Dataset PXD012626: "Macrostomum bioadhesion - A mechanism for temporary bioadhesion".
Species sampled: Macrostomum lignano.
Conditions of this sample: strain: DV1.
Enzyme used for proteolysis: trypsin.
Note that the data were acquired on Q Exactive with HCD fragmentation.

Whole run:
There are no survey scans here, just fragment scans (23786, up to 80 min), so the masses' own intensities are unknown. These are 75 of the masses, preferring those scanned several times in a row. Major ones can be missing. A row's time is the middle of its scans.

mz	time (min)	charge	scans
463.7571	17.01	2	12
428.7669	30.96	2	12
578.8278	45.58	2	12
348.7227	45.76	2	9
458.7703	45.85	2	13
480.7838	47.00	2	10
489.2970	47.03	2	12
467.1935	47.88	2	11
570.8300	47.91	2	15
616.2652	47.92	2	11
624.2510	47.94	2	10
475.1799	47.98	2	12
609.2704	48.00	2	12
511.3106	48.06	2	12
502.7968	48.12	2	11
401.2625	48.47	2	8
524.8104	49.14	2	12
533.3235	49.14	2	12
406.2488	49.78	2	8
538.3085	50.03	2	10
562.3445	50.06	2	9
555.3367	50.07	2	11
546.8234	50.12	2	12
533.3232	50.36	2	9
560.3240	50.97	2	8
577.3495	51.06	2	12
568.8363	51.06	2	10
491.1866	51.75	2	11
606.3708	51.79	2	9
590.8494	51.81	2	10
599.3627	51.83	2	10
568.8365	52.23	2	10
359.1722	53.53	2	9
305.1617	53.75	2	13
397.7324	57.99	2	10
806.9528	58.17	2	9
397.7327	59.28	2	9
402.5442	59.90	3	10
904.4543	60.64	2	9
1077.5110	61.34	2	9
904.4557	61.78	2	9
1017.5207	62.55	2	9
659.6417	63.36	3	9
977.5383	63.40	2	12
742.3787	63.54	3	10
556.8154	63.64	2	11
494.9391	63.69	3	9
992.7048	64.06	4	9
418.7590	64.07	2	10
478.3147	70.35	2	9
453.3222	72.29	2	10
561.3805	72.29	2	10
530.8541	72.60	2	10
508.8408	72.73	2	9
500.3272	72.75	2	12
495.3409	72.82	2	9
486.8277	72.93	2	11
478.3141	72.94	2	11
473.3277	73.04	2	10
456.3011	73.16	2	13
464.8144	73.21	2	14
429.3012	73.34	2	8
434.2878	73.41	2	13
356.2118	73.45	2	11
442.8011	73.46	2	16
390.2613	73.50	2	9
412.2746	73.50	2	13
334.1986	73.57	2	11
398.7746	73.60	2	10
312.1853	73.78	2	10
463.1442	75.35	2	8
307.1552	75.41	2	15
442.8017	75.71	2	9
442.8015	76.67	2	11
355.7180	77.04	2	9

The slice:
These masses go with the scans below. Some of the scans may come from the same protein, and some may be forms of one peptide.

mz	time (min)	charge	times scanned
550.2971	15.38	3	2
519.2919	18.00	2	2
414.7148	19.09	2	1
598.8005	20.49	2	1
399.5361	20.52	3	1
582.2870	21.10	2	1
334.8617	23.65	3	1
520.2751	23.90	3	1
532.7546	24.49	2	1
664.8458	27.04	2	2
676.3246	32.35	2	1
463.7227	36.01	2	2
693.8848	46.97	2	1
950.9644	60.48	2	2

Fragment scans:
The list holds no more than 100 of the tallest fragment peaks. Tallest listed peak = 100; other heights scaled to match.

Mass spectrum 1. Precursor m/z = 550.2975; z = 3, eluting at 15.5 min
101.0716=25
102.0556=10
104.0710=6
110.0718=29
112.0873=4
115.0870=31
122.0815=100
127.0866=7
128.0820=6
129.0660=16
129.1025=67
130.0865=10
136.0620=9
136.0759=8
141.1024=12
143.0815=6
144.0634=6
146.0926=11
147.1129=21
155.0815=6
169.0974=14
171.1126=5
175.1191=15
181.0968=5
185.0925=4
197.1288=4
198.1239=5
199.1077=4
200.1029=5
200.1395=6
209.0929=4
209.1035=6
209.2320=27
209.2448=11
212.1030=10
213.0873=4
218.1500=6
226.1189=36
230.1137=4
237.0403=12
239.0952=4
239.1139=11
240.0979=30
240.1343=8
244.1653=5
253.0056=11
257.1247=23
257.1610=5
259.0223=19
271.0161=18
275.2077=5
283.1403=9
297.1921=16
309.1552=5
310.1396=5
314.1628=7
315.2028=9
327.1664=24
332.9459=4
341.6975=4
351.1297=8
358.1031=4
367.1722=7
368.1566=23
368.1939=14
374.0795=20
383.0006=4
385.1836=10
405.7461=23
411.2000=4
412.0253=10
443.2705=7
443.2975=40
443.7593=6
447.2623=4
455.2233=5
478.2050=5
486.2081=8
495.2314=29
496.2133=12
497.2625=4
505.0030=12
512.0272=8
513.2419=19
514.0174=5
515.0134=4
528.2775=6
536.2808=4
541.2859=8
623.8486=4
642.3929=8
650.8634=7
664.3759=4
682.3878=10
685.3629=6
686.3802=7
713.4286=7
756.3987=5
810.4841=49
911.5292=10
Peak labels: 147.1129 y1 +K, 275.2077 y2 +K, 443.2975 y4 +PA, 642.3929 y6 +AQ, 713.4286 y7 +A, 810.4841 y8 +P, 405.7461 y8^2, 911.5292 y9 +T, 257.1247 b2 +QQ, 385.1836 b3 +Q, 513.2419 b4 +Q, 129.1025 y1-H2O, 130.0865 y1-NH3, 447.2623 y9-H2O^2, 623.8486 y12-H2O^2, 239.1139 b2-H2O, 240.0979 b2-NH3, 367.1722 b3-H2O, 368.1566 b3-NH3, 495.2314 b4-H2O, 496.2133 b4-NH3, 101.0716 a1, 240.1343 int. PAA, 297.1921 int. PAK, 309.1552 int. PQT-H2O, 327.1664 int. PQT, 368.1939 int. PAAQ, 455.2233 int. QPQT, 536.2808 int. PAAQPA
Suggested sequence: QQQQPQTPAAQPAKK [confident]

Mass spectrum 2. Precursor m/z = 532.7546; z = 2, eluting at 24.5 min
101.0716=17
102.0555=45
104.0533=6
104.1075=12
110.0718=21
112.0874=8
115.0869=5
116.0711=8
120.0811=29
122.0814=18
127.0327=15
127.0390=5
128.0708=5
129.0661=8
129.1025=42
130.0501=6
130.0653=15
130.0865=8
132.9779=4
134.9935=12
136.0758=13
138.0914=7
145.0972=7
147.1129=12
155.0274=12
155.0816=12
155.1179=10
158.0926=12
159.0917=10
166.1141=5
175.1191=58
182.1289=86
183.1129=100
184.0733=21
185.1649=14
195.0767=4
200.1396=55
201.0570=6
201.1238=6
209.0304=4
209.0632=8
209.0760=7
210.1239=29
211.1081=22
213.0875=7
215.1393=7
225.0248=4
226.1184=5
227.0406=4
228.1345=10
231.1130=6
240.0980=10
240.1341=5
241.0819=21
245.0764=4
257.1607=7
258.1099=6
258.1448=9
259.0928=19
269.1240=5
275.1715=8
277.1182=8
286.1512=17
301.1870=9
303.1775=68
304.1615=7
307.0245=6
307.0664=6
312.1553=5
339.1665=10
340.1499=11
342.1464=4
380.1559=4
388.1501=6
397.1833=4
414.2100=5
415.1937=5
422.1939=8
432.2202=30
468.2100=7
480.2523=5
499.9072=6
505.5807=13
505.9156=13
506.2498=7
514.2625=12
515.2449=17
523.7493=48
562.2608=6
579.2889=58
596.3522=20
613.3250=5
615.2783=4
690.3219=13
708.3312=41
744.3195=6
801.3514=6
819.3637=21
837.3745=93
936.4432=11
Peak labels: 175.1191 y1 +R, 303.1775 y2 +Q, 432.2202 y3 +E, 579.2889 y4 +F, 708.3312 y5 +E, 837.3745 y6 +E, 936.4432 y7 +V, 228.1345 b2 +QV, 158.0926 y1-NH3, 286.1512 y2-NH3, 414.2100 y3-H2O, 415.1937 y3-NH3, 562.2608 y4-NH3, 690.3219 y5-H2O, 819.3637 y6-H2O, 210.1239 b2-H2O, 211.1081 b2-NH3, 339.1665 b3-H2O, 340.1499 b3-NH3, 468.2100 b4-H2O, 615.2783 b5-H2O, 744.3195 b6-H2O, 101.0716 a1, 200.1396 a2, 523.7493 precursor-H2O^2, 240.0980 int. EQ-H2O, 241.0819 int. EE-H2O, 258.1099 int. EQ, 259.0928 int. EE, 277.1182 int. EF, 102.0555 E immonium, 112.0874 R-NH3 immonium, 120.0811 F immonium
Suggested sequence: QVEEFEQR [confident]

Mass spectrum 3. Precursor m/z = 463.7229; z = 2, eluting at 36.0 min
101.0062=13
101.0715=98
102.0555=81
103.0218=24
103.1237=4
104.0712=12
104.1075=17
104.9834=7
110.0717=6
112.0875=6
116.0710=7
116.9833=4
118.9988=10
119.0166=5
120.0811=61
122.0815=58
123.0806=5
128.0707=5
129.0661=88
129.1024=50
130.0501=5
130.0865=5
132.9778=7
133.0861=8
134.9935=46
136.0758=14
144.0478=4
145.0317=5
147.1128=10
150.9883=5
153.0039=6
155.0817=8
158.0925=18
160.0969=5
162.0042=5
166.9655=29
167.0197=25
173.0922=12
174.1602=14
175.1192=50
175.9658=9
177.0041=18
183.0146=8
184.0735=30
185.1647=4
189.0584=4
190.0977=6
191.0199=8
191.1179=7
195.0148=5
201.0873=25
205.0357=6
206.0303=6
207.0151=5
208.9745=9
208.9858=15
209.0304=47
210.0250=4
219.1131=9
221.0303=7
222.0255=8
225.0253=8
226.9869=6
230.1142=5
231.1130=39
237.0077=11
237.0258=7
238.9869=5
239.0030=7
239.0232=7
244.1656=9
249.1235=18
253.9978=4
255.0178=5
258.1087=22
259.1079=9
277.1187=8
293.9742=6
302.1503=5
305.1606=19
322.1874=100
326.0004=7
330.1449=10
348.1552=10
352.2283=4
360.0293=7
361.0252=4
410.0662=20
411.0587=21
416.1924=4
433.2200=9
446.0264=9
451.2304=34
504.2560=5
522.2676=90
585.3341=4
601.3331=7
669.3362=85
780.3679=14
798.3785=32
Peak labels: 175.1192 y1 +R, 322.1874 y2 +F, 451.2304 y3 +E, 522.2676 y4 +A, 669.3362 y5 +F, 798.3785 y6 +E, 129.0661 b2 +GA, 258.1087 b3 +E, 158.0925 y1-NH3, 305.1606 y2-NH3, 433.2200 y3-H2O, 504.2560 y4-H2O, 780.3679 y6-H2O, 101.0715 a2, 230.1142 a3, 173.0922 int. AE-CO, 191.1179 int. FA-CO, 201.0873 int. AE, 219.1131 int. FA, 249.1235 int. EF-CO, 259.1079 int. EF-H2O, 277.1187 int. EF, 330.1449 int. AEF-H2O, 348.1552 int. AEF, 102.0555 E immonium, 112.0875 R-NH3 immonium, 120.0811 F immonium
Suggested sequence: GAEFAEFR [confident]

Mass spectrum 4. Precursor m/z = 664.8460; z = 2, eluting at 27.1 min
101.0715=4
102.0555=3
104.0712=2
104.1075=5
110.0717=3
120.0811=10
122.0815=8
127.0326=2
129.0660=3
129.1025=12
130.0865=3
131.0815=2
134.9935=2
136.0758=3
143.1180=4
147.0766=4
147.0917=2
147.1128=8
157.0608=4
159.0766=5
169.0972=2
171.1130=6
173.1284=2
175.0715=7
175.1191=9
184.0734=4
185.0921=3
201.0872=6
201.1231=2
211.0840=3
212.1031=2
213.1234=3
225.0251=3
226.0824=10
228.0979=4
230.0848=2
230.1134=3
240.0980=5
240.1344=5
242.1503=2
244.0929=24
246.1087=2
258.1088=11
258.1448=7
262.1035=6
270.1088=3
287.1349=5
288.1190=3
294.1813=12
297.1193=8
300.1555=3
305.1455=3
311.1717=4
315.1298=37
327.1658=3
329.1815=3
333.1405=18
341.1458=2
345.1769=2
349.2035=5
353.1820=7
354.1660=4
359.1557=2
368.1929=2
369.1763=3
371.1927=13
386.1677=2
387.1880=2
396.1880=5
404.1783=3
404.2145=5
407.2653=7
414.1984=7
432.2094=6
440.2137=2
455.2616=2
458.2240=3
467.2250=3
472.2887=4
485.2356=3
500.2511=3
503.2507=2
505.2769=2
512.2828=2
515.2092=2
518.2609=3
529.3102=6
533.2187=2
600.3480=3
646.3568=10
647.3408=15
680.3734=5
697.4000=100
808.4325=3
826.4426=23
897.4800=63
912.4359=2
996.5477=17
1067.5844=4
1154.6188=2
Peak labels: 175.1191 y1 +R, 472.2887 y4 +PSI, 529.3102 y5 +G, 600.3480 y6 +A, 697.4000 y7 +P, 349.2035 y7^2, 826.4426 y8 +E, 897.4800 y9 +A, 996.5477 y10 +V, 1067.5844 y11 +A, 1154.6188 y12 +S, 175.0715 b2 +SS, 262.1035 b3 +S, 333.1405 b4 +A, 432.2094 b5 +V, 503.2507 b6 +A, 455.2616 y4-NH3, 512.2828 y5-NH3, 680.3734 y7-NH3, 808.4325 y8-H2O, 157.0608 b2-H2O, 244.0929 b3-H2O, 315.1298 b4-H2O, 414.1984 b5-H2O, 485.2356 b6-H2O, 147.0766 a2, 305.1455 a4, 404.2145 a5, 101.0715 int. AG-CO, 129.0660 int. AG, 131.0815 int. SA-CO, 143.1180 int. AV-CO, 159.0766 int. SA, 169.0972 int. PA, 171.1130 int. AV, 173.1284 int. SI-CO, 185.0921 int. PS, 201.0872 int. AE, 201.1231 int. SI, 228.0979 int. SSA-H2O, 240.1344 int. SAV-H2O, 242.1503 int. AVA, 246.1087 int. SSA, 258.1448 int. SAV, 300.1555 int. VAE, 329.1815 int. SAVA, 345.1769 int. SSAV, 369.1763 int. AEPA, 371.1927 int. AVAE, 102.0555 E immonium
Suggested sequence: SSSAVAEPAGPSIR [confident]

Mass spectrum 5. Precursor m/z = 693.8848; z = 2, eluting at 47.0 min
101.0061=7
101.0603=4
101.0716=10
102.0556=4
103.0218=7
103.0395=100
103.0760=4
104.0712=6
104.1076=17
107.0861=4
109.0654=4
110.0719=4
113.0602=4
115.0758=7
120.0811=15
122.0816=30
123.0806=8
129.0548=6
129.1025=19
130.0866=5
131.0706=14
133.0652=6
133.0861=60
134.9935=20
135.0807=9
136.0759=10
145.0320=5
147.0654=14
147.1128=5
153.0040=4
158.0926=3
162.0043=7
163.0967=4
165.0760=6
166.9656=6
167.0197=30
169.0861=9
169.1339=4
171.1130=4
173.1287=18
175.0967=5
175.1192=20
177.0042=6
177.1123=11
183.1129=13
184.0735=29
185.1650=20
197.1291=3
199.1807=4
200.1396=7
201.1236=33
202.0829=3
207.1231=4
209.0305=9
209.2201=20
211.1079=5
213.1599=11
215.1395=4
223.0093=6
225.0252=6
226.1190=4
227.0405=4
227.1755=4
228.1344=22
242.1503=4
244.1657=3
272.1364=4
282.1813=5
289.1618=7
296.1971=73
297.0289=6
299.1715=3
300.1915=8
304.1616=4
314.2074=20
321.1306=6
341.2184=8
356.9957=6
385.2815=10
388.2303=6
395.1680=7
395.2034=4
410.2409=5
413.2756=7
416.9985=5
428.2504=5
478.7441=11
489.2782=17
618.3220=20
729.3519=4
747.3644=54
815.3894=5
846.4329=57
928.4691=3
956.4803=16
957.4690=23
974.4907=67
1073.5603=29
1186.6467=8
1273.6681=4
Peak labels: 175.1192 y1 +R, 289.1618 y2 +N, 388.2303 y3 +V, 489.2782 y4 +T, 618.3220 y5 +E, 747.3644 y6 +E, 846.4329 y7 +V, 974.4907 y8 +Q, 1073.5603 y9 +V, 1186.6467 y10 +L, 1273.6681 y11 +S, 201.1236 b2 +LS, 314.2074 b3 +L, 413.2756 b4 +V, 158.0926 y1-NH3, 272.1364 y2-NH3, 729.3519 y6-H2O, 956.4803 y8-H2O, 957.4690 y8-NH3, 478.7441 y8-H2O^2, 183.1129 b2-H2O, 296.1971 b3-H2O, 173.1287 a2, 385.2815 a4, 185.1650 int. LV-CO, 200.1396 int. VQ-CO, 213.1599 int. LV, 228.1344 int. VQ, 282.1813 int. SLV-H2O, 300.1915 int. SLV, 341.2184 int. LVQ, 428.2504 int. SLVQ, 101.0716 Q immonium, 102.0556 E immonium
Suggested sequence: LSLVQVEETVNR [confident]

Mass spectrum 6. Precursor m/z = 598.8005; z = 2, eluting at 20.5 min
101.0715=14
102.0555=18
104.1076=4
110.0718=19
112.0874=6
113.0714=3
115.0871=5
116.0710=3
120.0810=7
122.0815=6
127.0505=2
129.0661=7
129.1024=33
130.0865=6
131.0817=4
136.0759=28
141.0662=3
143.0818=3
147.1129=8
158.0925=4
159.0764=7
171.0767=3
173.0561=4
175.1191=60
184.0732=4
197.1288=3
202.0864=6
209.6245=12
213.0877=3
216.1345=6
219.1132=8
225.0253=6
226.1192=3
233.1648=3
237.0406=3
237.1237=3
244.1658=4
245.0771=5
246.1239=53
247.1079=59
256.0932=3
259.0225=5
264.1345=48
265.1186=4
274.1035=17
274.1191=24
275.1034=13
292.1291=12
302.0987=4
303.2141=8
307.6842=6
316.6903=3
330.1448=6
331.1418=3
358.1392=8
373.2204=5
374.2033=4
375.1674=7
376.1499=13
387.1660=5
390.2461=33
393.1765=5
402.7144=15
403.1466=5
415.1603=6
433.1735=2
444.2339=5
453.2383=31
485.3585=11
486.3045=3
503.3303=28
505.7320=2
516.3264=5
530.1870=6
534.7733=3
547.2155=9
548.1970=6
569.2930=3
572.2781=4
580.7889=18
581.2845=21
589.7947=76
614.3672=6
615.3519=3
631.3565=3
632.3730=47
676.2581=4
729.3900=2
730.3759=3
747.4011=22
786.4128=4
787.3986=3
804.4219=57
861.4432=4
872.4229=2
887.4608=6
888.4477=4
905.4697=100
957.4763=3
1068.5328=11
Peak labels: 175.1191 y1 +R, 303.2141 y2 +K, 390.2461 y3 +S, 503.3303 y4 +L, 632.3730 y5 +E, 316.6903 y5^2, 747.4011 y6 +D, 374.2033 y6^2, 804.4219 y7 +G, 402.7144 y7^2, 905.4697 y8 +T, 453.2383 y8^2, 1068.5328 y9 +Y, 534.7733 y9^2, 292.1291 b2 +QY, 393.1765 b3 +T, 158.0925 y1-NH3, 373.2204 y3-NH3, 486.3045 y4-NH3, 614.3672 y5-H2O, 615.3519 y5-NH3, 307.6842 y5-H2O^2, 729.3900 y6-H2O, 730.3759 y6-NH3, 786.4128 y7-H2O, 787.3986 y7-NH3, 887.4608 y8-H2O, 888.4477 y8-NH3, 444.2339 y8-H2O^2, 274.1191 b2-H2O, 275.1034 b2-NH3, 375.1674 b3-H2O, 376.1499 b3-NH3, 433.1735 b4-NH3, 547.2155 b5-H2O, 548.1970 b5-NH3, 676.2581 b6-H2O, 101.0715 a1, 264.1345 a2, 589.7947 precursor-H2O^2, 131.0817 int. TG-CO, 141.0662 int. TG-H2O, 159.0764 int. TG, 173.0561 int. GD, 216.1345 int. SK, 237.1237 int. YT-CO, 245.0771 int. DE, 247.1079 int. YT-H2O, 256.0932 int. TGD-H2O, 265.1186 int. YT, 274.1035 int. TGD, 302.0987 int. GDE, 403.1466 int. TGDE, 102.0555 E immonium, 112.0874 R-NH3 immonium, 136.0759 Y immonium
Suggested sequence: QYTGDELSKR [confident]

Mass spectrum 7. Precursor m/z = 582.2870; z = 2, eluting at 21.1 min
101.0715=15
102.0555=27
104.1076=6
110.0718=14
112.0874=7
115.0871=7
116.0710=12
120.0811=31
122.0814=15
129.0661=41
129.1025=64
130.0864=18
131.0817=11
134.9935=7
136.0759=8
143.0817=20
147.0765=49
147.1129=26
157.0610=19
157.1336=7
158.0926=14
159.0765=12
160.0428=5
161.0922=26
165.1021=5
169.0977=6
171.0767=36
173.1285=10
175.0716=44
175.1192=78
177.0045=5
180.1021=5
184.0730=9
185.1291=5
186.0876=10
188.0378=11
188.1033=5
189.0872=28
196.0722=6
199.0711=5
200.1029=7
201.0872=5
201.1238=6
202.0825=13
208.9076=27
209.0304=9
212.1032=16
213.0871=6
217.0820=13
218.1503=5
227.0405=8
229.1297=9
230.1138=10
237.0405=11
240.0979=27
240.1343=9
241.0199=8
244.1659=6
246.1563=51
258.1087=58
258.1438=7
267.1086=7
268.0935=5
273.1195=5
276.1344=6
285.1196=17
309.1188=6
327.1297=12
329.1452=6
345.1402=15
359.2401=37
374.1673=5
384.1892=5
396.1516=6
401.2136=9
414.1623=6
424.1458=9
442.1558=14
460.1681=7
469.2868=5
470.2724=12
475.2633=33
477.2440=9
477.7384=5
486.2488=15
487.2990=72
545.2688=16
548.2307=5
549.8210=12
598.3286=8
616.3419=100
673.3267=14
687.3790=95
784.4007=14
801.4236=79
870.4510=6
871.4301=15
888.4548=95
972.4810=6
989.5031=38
Peak labels: 175.1192 y1 +R, 246.1563 y2 +A, 359.2401 y3 +L, 487.2990 y4 +Q, 616.3419 y5 +E, 687.3790 y6 +A, 801.4236 y7 +N, 401.2136 y7^2, 888.4548 y8 +S, 989.5031 y9 +T, 175.0716 b2 +SS, 548.2307 b6, 158.0926 y1-NH3, 229.1297 y2-NH3, 469.2868 y4-H2O, 470.2724 y4-NH3, 598.3286 y5-H2O, 784.4007 y7-NH3, 870.4510 y8-H2O, 871.4301 y8-NH3, 972.4810 y9-NH3, 486.2488 y9-H2O^2, 157.0610 b2-H2O, 258.1087 b3-H2O, 345.1402 b4-H2O, 460.1681 b5-NH3, 147.0765 a2, 157.1336 int. LA-CO, 161.0922 int. ST-CO, 171.0767 int. ST-H2O, 184.0730 int. SN-H2O, 185.1291 int. LA, 186.0876 int. NA, 189.0872 int. ST, 201.0872 int. AE, 202.0825 int. SN, 273.1195 int. SNA, 329.1452 int. AEQ, 374.1673 int. TSNA, 101.0715 Q immonium, 102.0555 E immonium, 112.0874 R-NH3 immonium
Suggested sequence: SSTSNAEQLAR [confident]

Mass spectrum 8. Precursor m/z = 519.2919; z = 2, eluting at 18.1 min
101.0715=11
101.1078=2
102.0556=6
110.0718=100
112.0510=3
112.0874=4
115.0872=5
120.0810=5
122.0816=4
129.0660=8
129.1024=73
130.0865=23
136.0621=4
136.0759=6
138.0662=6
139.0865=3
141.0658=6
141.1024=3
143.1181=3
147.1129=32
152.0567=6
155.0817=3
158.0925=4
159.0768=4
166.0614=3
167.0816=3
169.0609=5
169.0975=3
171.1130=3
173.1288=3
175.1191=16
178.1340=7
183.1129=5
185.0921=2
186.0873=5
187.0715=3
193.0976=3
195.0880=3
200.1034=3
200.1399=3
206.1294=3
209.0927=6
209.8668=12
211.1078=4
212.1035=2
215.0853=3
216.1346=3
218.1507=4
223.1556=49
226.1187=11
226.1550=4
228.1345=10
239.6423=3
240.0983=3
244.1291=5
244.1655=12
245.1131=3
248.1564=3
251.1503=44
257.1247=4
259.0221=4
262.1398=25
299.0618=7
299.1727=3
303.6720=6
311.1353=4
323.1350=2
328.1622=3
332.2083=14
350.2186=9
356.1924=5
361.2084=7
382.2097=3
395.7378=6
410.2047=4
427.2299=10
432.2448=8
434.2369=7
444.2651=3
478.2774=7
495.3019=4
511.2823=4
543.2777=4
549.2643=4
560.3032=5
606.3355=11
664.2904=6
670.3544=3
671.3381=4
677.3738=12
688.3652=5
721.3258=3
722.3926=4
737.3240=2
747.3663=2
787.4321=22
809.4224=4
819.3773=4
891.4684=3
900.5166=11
Peak labels: 147.1129 y1 +K, 262.1398 y2 +D, 361.2084 y3 +V, 432.2448 y4 +A, 560.3032 y5 +Q, 688.3652 y6 +Q, 787.4321 y7 +V, 900.5166 y8 +L, 251.1503 b2 +HL, 350.2186 b3 +V, 478.2774 b4 +Q, 239.6423 b4^2, 606.3355 b5 +Q, 303.6720 b5^2, 677.3738 b6 +A, 891.4684 b8 +VD, 129.1024 y1-H2O, 130.0865 y1-NH3, 244.1291 y2-H2O, 245.1131 y2-NH3, 543.2777 y5-NH3, 670.3544 y6-H2O, 671.3381 y6-NH3, 332.2083 b3-H2O, 223.1556 a2, 143.1181 int. AV-CO, 171.1130 int. AV, 200.1034 int. QA, 200.1399 int. VQ-CO, 228.1345 int. VQ, 257.1247 int. QQ, 299.1727 int. QAV, 328.1622 int. QQA, 356.1924 int. VQQ, 427.2299 int. VQQA, 101.0715 Q immonium, 101.1078 K immonium, 110.0718 H immonium
Suggested sequence: HLVQQAVDK [confident]

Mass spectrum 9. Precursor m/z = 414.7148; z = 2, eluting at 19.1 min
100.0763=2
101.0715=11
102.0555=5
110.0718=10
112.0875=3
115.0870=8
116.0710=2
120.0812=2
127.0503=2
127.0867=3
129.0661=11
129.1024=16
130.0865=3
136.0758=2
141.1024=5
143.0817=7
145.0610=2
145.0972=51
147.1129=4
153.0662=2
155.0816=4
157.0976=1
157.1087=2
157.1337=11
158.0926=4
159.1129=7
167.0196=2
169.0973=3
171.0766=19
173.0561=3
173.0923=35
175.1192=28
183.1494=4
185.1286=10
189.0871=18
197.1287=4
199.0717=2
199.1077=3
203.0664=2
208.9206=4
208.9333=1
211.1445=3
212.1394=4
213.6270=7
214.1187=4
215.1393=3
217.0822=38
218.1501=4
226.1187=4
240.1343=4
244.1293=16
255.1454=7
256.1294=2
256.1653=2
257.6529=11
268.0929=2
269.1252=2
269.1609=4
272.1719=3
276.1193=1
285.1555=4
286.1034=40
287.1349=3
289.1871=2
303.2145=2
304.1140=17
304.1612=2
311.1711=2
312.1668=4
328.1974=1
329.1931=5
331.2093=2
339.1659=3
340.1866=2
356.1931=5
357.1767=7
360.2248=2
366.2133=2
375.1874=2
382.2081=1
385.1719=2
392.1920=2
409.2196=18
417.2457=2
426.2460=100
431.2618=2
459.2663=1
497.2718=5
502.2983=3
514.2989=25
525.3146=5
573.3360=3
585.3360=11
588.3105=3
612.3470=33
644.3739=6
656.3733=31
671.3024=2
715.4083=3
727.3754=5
Peak labels: 175.1192 y1 +R, 272.1719 y2 +P, 329.1931 y3 +G, 426.2460 y4 +P, 213.6270 y4^2, 525.3146 y5 +V, 612.3470 y6 +S, 727.3754 y7 +D, 217.0822 b2 +TD, 304.1140 b3 +S, 157.1087 y1-H2O, 158.0926 y1-NH3, 255.1454 y2-NH3, 312.1668 y3-NH3, 409.2196 y4-NH3, 199.0717 b2-H2O, 286.1034 b3-H2O, 385.1719 b4-H2O, 189.0871 a2, 276.1193 a3, 127.0867 int. PG-CO, 155.0816 int. PG, 197.1287 int. VP, 203.0664 int. DS, 112.0875 R-NH3 immonium
Suggested sequence: TDSVPGPR [confident]
Looks chimeric with: TAAAPIER (2+, m/z 414.73): 173.0923 b2, 244.1293 b3, 304.1612 y2, 417.2457 y3, 514.2989 y4, 585.3360 y5, 656.3733 y6

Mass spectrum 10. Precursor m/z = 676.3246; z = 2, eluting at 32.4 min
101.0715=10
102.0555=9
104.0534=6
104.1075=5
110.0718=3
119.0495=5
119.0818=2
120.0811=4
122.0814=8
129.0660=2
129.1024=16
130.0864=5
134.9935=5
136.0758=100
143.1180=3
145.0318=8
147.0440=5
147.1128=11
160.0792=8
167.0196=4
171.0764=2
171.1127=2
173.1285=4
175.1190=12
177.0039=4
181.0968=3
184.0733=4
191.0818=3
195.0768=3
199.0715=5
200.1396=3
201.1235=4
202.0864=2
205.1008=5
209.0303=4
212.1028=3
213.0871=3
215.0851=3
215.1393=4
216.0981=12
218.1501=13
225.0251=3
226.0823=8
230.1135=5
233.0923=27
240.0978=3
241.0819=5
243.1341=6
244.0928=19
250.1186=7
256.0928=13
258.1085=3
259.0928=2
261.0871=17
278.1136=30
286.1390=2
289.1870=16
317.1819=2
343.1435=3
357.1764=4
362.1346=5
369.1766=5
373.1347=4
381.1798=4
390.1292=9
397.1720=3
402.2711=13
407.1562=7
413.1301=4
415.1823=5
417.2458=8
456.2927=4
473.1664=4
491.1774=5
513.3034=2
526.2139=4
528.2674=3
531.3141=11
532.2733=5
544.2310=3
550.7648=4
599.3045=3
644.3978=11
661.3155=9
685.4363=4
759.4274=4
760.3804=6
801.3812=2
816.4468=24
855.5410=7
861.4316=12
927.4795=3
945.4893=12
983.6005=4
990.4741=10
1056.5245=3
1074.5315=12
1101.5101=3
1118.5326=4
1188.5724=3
Peak labels: 147.1128 y1 +K, 218.1501 y2 +A, 289.1870 y3 +A, 402.2711 y4 +L, 531.3141 y5 +E, 644.3978 y6 +I, 759.4274 y7 +D, 816.4468 y8 +G, 945.4893 y9 +E, 1074.5315 y10 +E, 1188.5724 y11 +N, 278.1136 b2 +YN, 407.1562 b3 +E, 129.1024 y1-H2O, 130.0864 y1-NH3, 200.1396 y2-H2O, 201.1235 y2-NH3, 513.3034 y5-H2O, 927.4795 y9-H2O, 1056.5245 y10-H2O, 261.0871 b2-NH3, 390.1292 b3-NH3, 250.1186 a2, 215.1393 int. IE-CO, 216.0981 int. NE-CO, 226.0823 int. NE-H2O, 241.0819 int. EE-H2O, 243.1341 int. IE, 244.0928 int. NE, 259.0928 int. EE, 286.1390 int. GDI, 373.1347 int. NEE, 415.1823 int. EGDI, 102.0555 E immonium, 136.0758 Y immonium
Suggested sequence: YNEEGDIELAAK [confident]
Looks chimeric with: MTQETVEDLER (2+, m/z 675.81): 175.1190 y1, 417.2458 y3, 532.2733 y4, 661.3155 y5, 760.3804 y6, 861.4316 y7, 990.4741 y8, 1118.5326 y9

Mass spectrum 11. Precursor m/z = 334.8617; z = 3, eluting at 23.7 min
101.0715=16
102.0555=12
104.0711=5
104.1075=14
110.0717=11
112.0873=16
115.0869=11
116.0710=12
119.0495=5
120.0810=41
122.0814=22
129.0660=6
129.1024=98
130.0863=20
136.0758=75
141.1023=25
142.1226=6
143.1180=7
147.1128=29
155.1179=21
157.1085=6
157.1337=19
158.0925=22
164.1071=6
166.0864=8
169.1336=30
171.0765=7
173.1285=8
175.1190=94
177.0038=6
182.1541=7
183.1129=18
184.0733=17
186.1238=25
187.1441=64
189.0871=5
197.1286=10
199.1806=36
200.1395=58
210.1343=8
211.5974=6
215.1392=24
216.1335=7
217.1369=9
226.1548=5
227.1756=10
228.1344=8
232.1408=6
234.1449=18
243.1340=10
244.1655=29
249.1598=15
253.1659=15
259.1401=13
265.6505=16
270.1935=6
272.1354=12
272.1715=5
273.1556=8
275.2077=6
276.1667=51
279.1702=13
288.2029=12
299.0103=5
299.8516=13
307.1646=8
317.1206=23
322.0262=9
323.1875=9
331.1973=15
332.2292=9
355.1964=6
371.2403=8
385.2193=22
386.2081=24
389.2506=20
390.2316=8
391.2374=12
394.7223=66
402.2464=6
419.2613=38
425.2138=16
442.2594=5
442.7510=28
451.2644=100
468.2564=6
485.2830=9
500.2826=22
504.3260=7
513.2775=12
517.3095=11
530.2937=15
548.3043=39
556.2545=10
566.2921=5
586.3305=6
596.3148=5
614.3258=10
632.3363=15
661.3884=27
Peak labels: 175.1190 y1 +R, 276.1667 y2 +T, 389.2506 y3 +L, 517.3095 y4 +Q, 632.3363 y5 +D, 394.7223 y6^2 +R, 451.2644 y7^2 +L, 215.1392 b2 +TL, 371.2403 b3 +R, 186.1238 b3^2, 614.3258 b5 +DQ, 157.1085 y1-H2O, 158.0925 y1-NH3, 259.1401 y2-NH3, 500.2826 y4-NH3, 386.2081 y6-NH3^2, 442.2594 y7-H2O^2, 442.7510 y7-NH3^2, 197.1286 b2-H2O, 468.2564 b4-H2O, 596.3148 b5-H2O, 187.1441 a2, 586.3305 a5, 385.2193 int. LRD, 513.2775 int. LRDQ, 101.0715 Q immonium, 112.0873 R-NH3 immonium
Suggested sequence: TLRDQLTR [confident]
Looks chimeric with: NIILESGKK (3+, m/z 334.54): 147.1128 y1, 228.1344 b2, 275.2077 y2, 332.2292 y3, 419.2613 y4, 548.3043 y5, 661.3884 y6

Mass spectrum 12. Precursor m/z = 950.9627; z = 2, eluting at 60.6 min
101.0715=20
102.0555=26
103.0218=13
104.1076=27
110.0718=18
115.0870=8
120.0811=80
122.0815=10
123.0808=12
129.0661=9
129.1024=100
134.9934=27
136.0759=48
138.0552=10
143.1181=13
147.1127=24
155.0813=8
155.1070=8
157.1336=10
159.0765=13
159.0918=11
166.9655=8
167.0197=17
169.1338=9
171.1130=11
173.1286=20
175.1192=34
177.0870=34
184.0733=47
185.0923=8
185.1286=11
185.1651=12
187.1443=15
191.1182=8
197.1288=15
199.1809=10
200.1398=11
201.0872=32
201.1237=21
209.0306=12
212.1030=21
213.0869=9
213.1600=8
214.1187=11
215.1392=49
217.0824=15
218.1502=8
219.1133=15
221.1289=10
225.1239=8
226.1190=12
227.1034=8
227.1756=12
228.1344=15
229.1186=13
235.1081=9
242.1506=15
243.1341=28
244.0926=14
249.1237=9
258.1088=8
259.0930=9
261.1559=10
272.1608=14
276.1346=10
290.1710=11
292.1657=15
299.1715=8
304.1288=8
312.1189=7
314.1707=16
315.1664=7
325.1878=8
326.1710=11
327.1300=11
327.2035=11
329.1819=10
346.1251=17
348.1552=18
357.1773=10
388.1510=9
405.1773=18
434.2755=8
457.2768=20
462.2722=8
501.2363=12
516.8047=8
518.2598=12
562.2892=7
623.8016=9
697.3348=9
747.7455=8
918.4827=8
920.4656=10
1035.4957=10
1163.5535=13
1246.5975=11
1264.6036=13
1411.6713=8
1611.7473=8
Peak labels: -
Suggested sequence: no peptide assigned

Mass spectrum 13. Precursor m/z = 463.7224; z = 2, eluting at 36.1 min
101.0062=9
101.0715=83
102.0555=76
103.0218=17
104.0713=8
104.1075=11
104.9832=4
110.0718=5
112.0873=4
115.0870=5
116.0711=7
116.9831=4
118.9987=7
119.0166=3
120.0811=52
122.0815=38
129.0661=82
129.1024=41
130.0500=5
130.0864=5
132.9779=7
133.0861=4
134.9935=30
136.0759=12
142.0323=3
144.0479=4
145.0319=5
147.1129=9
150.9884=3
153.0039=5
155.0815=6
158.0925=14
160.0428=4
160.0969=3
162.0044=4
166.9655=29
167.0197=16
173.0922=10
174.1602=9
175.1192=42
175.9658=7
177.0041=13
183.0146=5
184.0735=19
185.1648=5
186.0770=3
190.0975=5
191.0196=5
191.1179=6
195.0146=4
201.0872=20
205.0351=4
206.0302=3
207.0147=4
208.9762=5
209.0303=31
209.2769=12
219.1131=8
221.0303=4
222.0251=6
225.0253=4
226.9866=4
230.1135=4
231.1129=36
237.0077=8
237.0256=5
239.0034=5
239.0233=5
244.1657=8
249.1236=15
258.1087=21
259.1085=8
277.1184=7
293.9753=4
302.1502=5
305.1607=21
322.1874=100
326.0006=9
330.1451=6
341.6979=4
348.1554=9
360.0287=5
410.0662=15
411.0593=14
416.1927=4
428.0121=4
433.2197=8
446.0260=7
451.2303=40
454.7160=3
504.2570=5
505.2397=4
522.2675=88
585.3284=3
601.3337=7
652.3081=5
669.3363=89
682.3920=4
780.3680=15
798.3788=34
Same precursor as scan 3 and at about the same time. Recurring here: scan 3's b2, b3, y1, y2, y3, y4, y5 and y6.
Peak labels: 175.1192 y1 +R, 322.1874 y2 +F, 451.2303 y3 +E, 522.2675 y4 +A, 669.3363 y5 +F, 798.3788 y6 +E, 129.0661 b2 +GA, 258.1087 b3 +E, 158.0925 y1-NH3, 305.1607 y2-NH3, 433.2197 y3-H2O, 504.2570 y4-H2O, 505.2397 y4-NH3, 652.3081 y5-NH3, 780.3680 y6-H2O, 101.0715 a2, 230.1135 a3, 454.7160 precursor-H2O^2, 173.0922 int. AE-CO, 191.1179 int. FA-CO, 201.0872 int. AE, 219.1131 int. FA, 249.1236 int. EF-CO, 259.1085 int. EF-H2O, 277.1184 int. EF, 330.1451 int. AEF-H2O, 348.1554 int. AEF, 102.0555 E immonium, 112.0873 R-NH3 immonium, 120.0811 F immonium
Suggested sequence: GAEFAEFR [confident]

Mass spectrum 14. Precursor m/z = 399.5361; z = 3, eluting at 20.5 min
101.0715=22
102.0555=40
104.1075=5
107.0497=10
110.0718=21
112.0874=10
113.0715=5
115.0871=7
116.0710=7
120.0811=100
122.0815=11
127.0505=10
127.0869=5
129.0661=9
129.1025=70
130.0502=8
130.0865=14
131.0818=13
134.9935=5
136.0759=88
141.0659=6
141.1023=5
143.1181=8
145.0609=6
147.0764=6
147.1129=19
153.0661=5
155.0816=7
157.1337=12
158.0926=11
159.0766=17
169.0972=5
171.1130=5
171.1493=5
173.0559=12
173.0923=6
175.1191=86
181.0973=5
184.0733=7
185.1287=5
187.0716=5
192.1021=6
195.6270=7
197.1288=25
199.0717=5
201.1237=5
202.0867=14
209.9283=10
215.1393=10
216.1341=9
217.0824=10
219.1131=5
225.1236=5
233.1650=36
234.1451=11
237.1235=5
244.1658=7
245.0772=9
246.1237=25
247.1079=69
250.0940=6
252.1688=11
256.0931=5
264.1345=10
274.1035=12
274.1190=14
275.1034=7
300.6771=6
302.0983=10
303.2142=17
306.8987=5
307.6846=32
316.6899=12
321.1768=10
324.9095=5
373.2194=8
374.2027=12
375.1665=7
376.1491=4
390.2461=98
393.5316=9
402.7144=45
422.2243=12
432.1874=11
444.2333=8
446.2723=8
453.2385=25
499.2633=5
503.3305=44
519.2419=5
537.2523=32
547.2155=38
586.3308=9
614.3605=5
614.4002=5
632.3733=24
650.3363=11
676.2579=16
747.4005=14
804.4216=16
The same neutral mass as scan 6, at another charge and at about the same time. Recurring here: that scan's y4, y5, y5^2, y6, y6^2, y7, y7^2 and y8^2.
Peak labels: 175.1191 y1 +R, 303.2142 y2 +K, 390.2461 y3 +S, 195.6270 y3^2, 503.3305 y4 +L, 252.1688 y4^2, 632.3733 y5 +E, 316.6899 y5^2, 747.4005 y6 +D, 374.2027 y6^2, 804.4216 y7 +G, 402.7144 y7^2, 453.2385 y8^2 +T, 158.0926 y1-NH3, 373.2194 y3-NH3, 614.3605 y5-H2O, 307.6846 y5-H2O^2, 444.2333 y8-H2O^2, 274.1190 b2-H2O, 275.1034 b2-NH3, 375.1665 b3-H2O, 376.1491 b3-NH3, 432.1874 b4-H2O, 547.2155 b5-H2O, 676.2579 b6-H2O, 101.0715 a1, 264.1345 a2, 393.5316 precursor-H2O^3, 131.0818 int. TG-CO, 141.0659 int. TG-H2O, 145.0609 int. GD-CO, 159.0766 int. TG, 173.0559 int. GD, 201.1237 int. LS, 216.1341 int. SK, 217.0824 int. DE-CO, 245.0772 int. DE, 256.0931 int. TGD-H2O, 274.1035 int. TGD, 302.0983 int. GDE, 102.0555 E immonium, 112.0874 R-NH3 immonium, 136.0759 Y immonium
Suggested sequence: QYTGDELSKR [confident]

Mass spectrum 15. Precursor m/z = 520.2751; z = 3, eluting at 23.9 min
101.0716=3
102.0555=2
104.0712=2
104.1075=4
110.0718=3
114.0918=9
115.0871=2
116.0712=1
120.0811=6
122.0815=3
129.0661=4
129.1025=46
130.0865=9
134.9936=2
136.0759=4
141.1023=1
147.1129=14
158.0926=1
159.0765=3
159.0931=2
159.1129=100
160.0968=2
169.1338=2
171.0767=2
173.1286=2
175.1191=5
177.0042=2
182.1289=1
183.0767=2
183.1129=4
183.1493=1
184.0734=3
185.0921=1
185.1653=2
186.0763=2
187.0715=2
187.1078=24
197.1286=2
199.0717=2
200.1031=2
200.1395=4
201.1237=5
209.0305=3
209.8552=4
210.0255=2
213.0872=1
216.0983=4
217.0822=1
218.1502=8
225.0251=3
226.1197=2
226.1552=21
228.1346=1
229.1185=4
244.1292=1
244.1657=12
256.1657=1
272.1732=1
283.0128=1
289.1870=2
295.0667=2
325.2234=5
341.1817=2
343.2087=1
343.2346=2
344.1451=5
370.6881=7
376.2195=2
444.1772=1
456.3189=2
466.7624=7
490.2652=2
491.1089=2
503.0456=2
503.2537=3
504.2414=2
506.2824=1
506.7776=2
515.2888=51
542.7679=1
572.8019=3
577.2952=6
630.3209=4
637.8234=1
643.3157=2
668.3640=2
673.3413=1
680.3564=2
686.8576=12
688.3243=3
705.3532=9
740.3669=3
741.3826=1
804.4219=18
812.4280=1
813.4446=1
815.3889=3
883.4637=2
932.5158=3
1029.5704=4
Peak labels: 147.1129 y1 +K, 218.1502 y2 +A, 289.1870 y3 +A, 376.2195 y4 +S, 490.2652 y5 +N, 577.2952 y6 +S, 705.3532 y7 +Q, 804.4219 y8 +V, 932.5158 y9 +K, 466.7624 y9^2, 1029.5704 y10 +P, 515.2888 y10^2, 572.8019 y11^2 +D, 630.3209 y12^2 +D, 686.8576 y13^2 +L, 187.1078 b2 +SV, 129.1025 y1-H2O, 130.0865 y1-NH3, 200.1395 y2-H2O, 201.1237 y2-NH3, 688.3243 y7-NH3, 506.2824 y10-H2O^2, 506.7776 y10-NH3^2, 159.1129 a2, 159.0765 int. SA, 185.0921 int. DP-CO, 213.0872 int. DP, 216.0983 int. QS, 226.1552 int. PK, 228.1346 int. VQ, 229.1185 int. LD, 325.2234 int. PKV, 341.1817 int. DPK, 344.1451 int. LDD, 101.0716 Q immonium
Suggested sequence: SVLDDPKVQSNSAAK [confident]

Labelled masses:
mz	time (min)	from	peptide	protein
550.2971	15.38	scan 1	QQQQPQTPAAQPAKK	MICOS complex subunit MIC60 (A0A267FQU1)
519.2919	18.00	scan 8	HLVQQAVDK	MICOS complex subunit MIC60 (A0A267FQU1)
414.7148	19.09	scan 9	TDSVPGPR	Uncharacterized protein (A0A267EVH3)
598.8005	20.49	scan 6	QYTGDELSKR	Coactosin-like protein (A0A267FP88)
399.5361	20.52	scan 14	QYTGDELSKR	Coactosin-like protein (A0A267FP88)
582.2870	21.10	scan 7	SSTSNAEQLAR	MICOS complex subunit MIC60 (A0A267FQU1)
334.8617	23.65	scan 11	TLRDQLTR	MICOS complex subunit MIC60 (A0A267FQU1)
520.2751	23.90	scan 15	SVLDDPKVQSNSAAK	MICOS complex subunit MIC60 (A0A267FQU1)
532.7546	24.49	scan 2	QVEEFEQR	MICOS complex subunit MIC60 (A0A267FQU1)
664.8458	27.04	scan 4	SSSAVAEPAGPSIR	Uncharacterized protein (A0A267EVH3)
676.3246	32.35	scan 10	YNEEGDIELAAK	Coactosin-like protein (A0A267FP88)
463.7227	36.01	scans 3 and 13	GAEFAEFR	Coactosin-like protein (A0A267FP88)
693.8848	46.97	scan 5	LSLVQVEETVNR	a variant or close relative of Uncharacterized protein (A0A267EVH3)
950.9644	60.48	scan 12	unassigned	-

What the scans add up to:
- Scans 1, 2, 7, 8, 11 and 15: 6 peptides of MICOS complex subunit MIC60 (BOX15_Mlig021598g1, A0A267FQU1). These scans cover residues 153-178, 256-270, 356-363, 366-374 and 438-445 of its 690 residues.
- Scans 3, 6, 10, 13 and 14: 3 peptides of Coactosin-like protein (BOX15_Mlig007638g1, A0A267FP88). These scans cover residues 30-49 and 64-73 of its 144 residues.
- Scans 4, 5 and 9: 3 peptides of Uncharacterized protein (BOX15_Mlig019532g2, A0A267EVH3) or of its close relatives.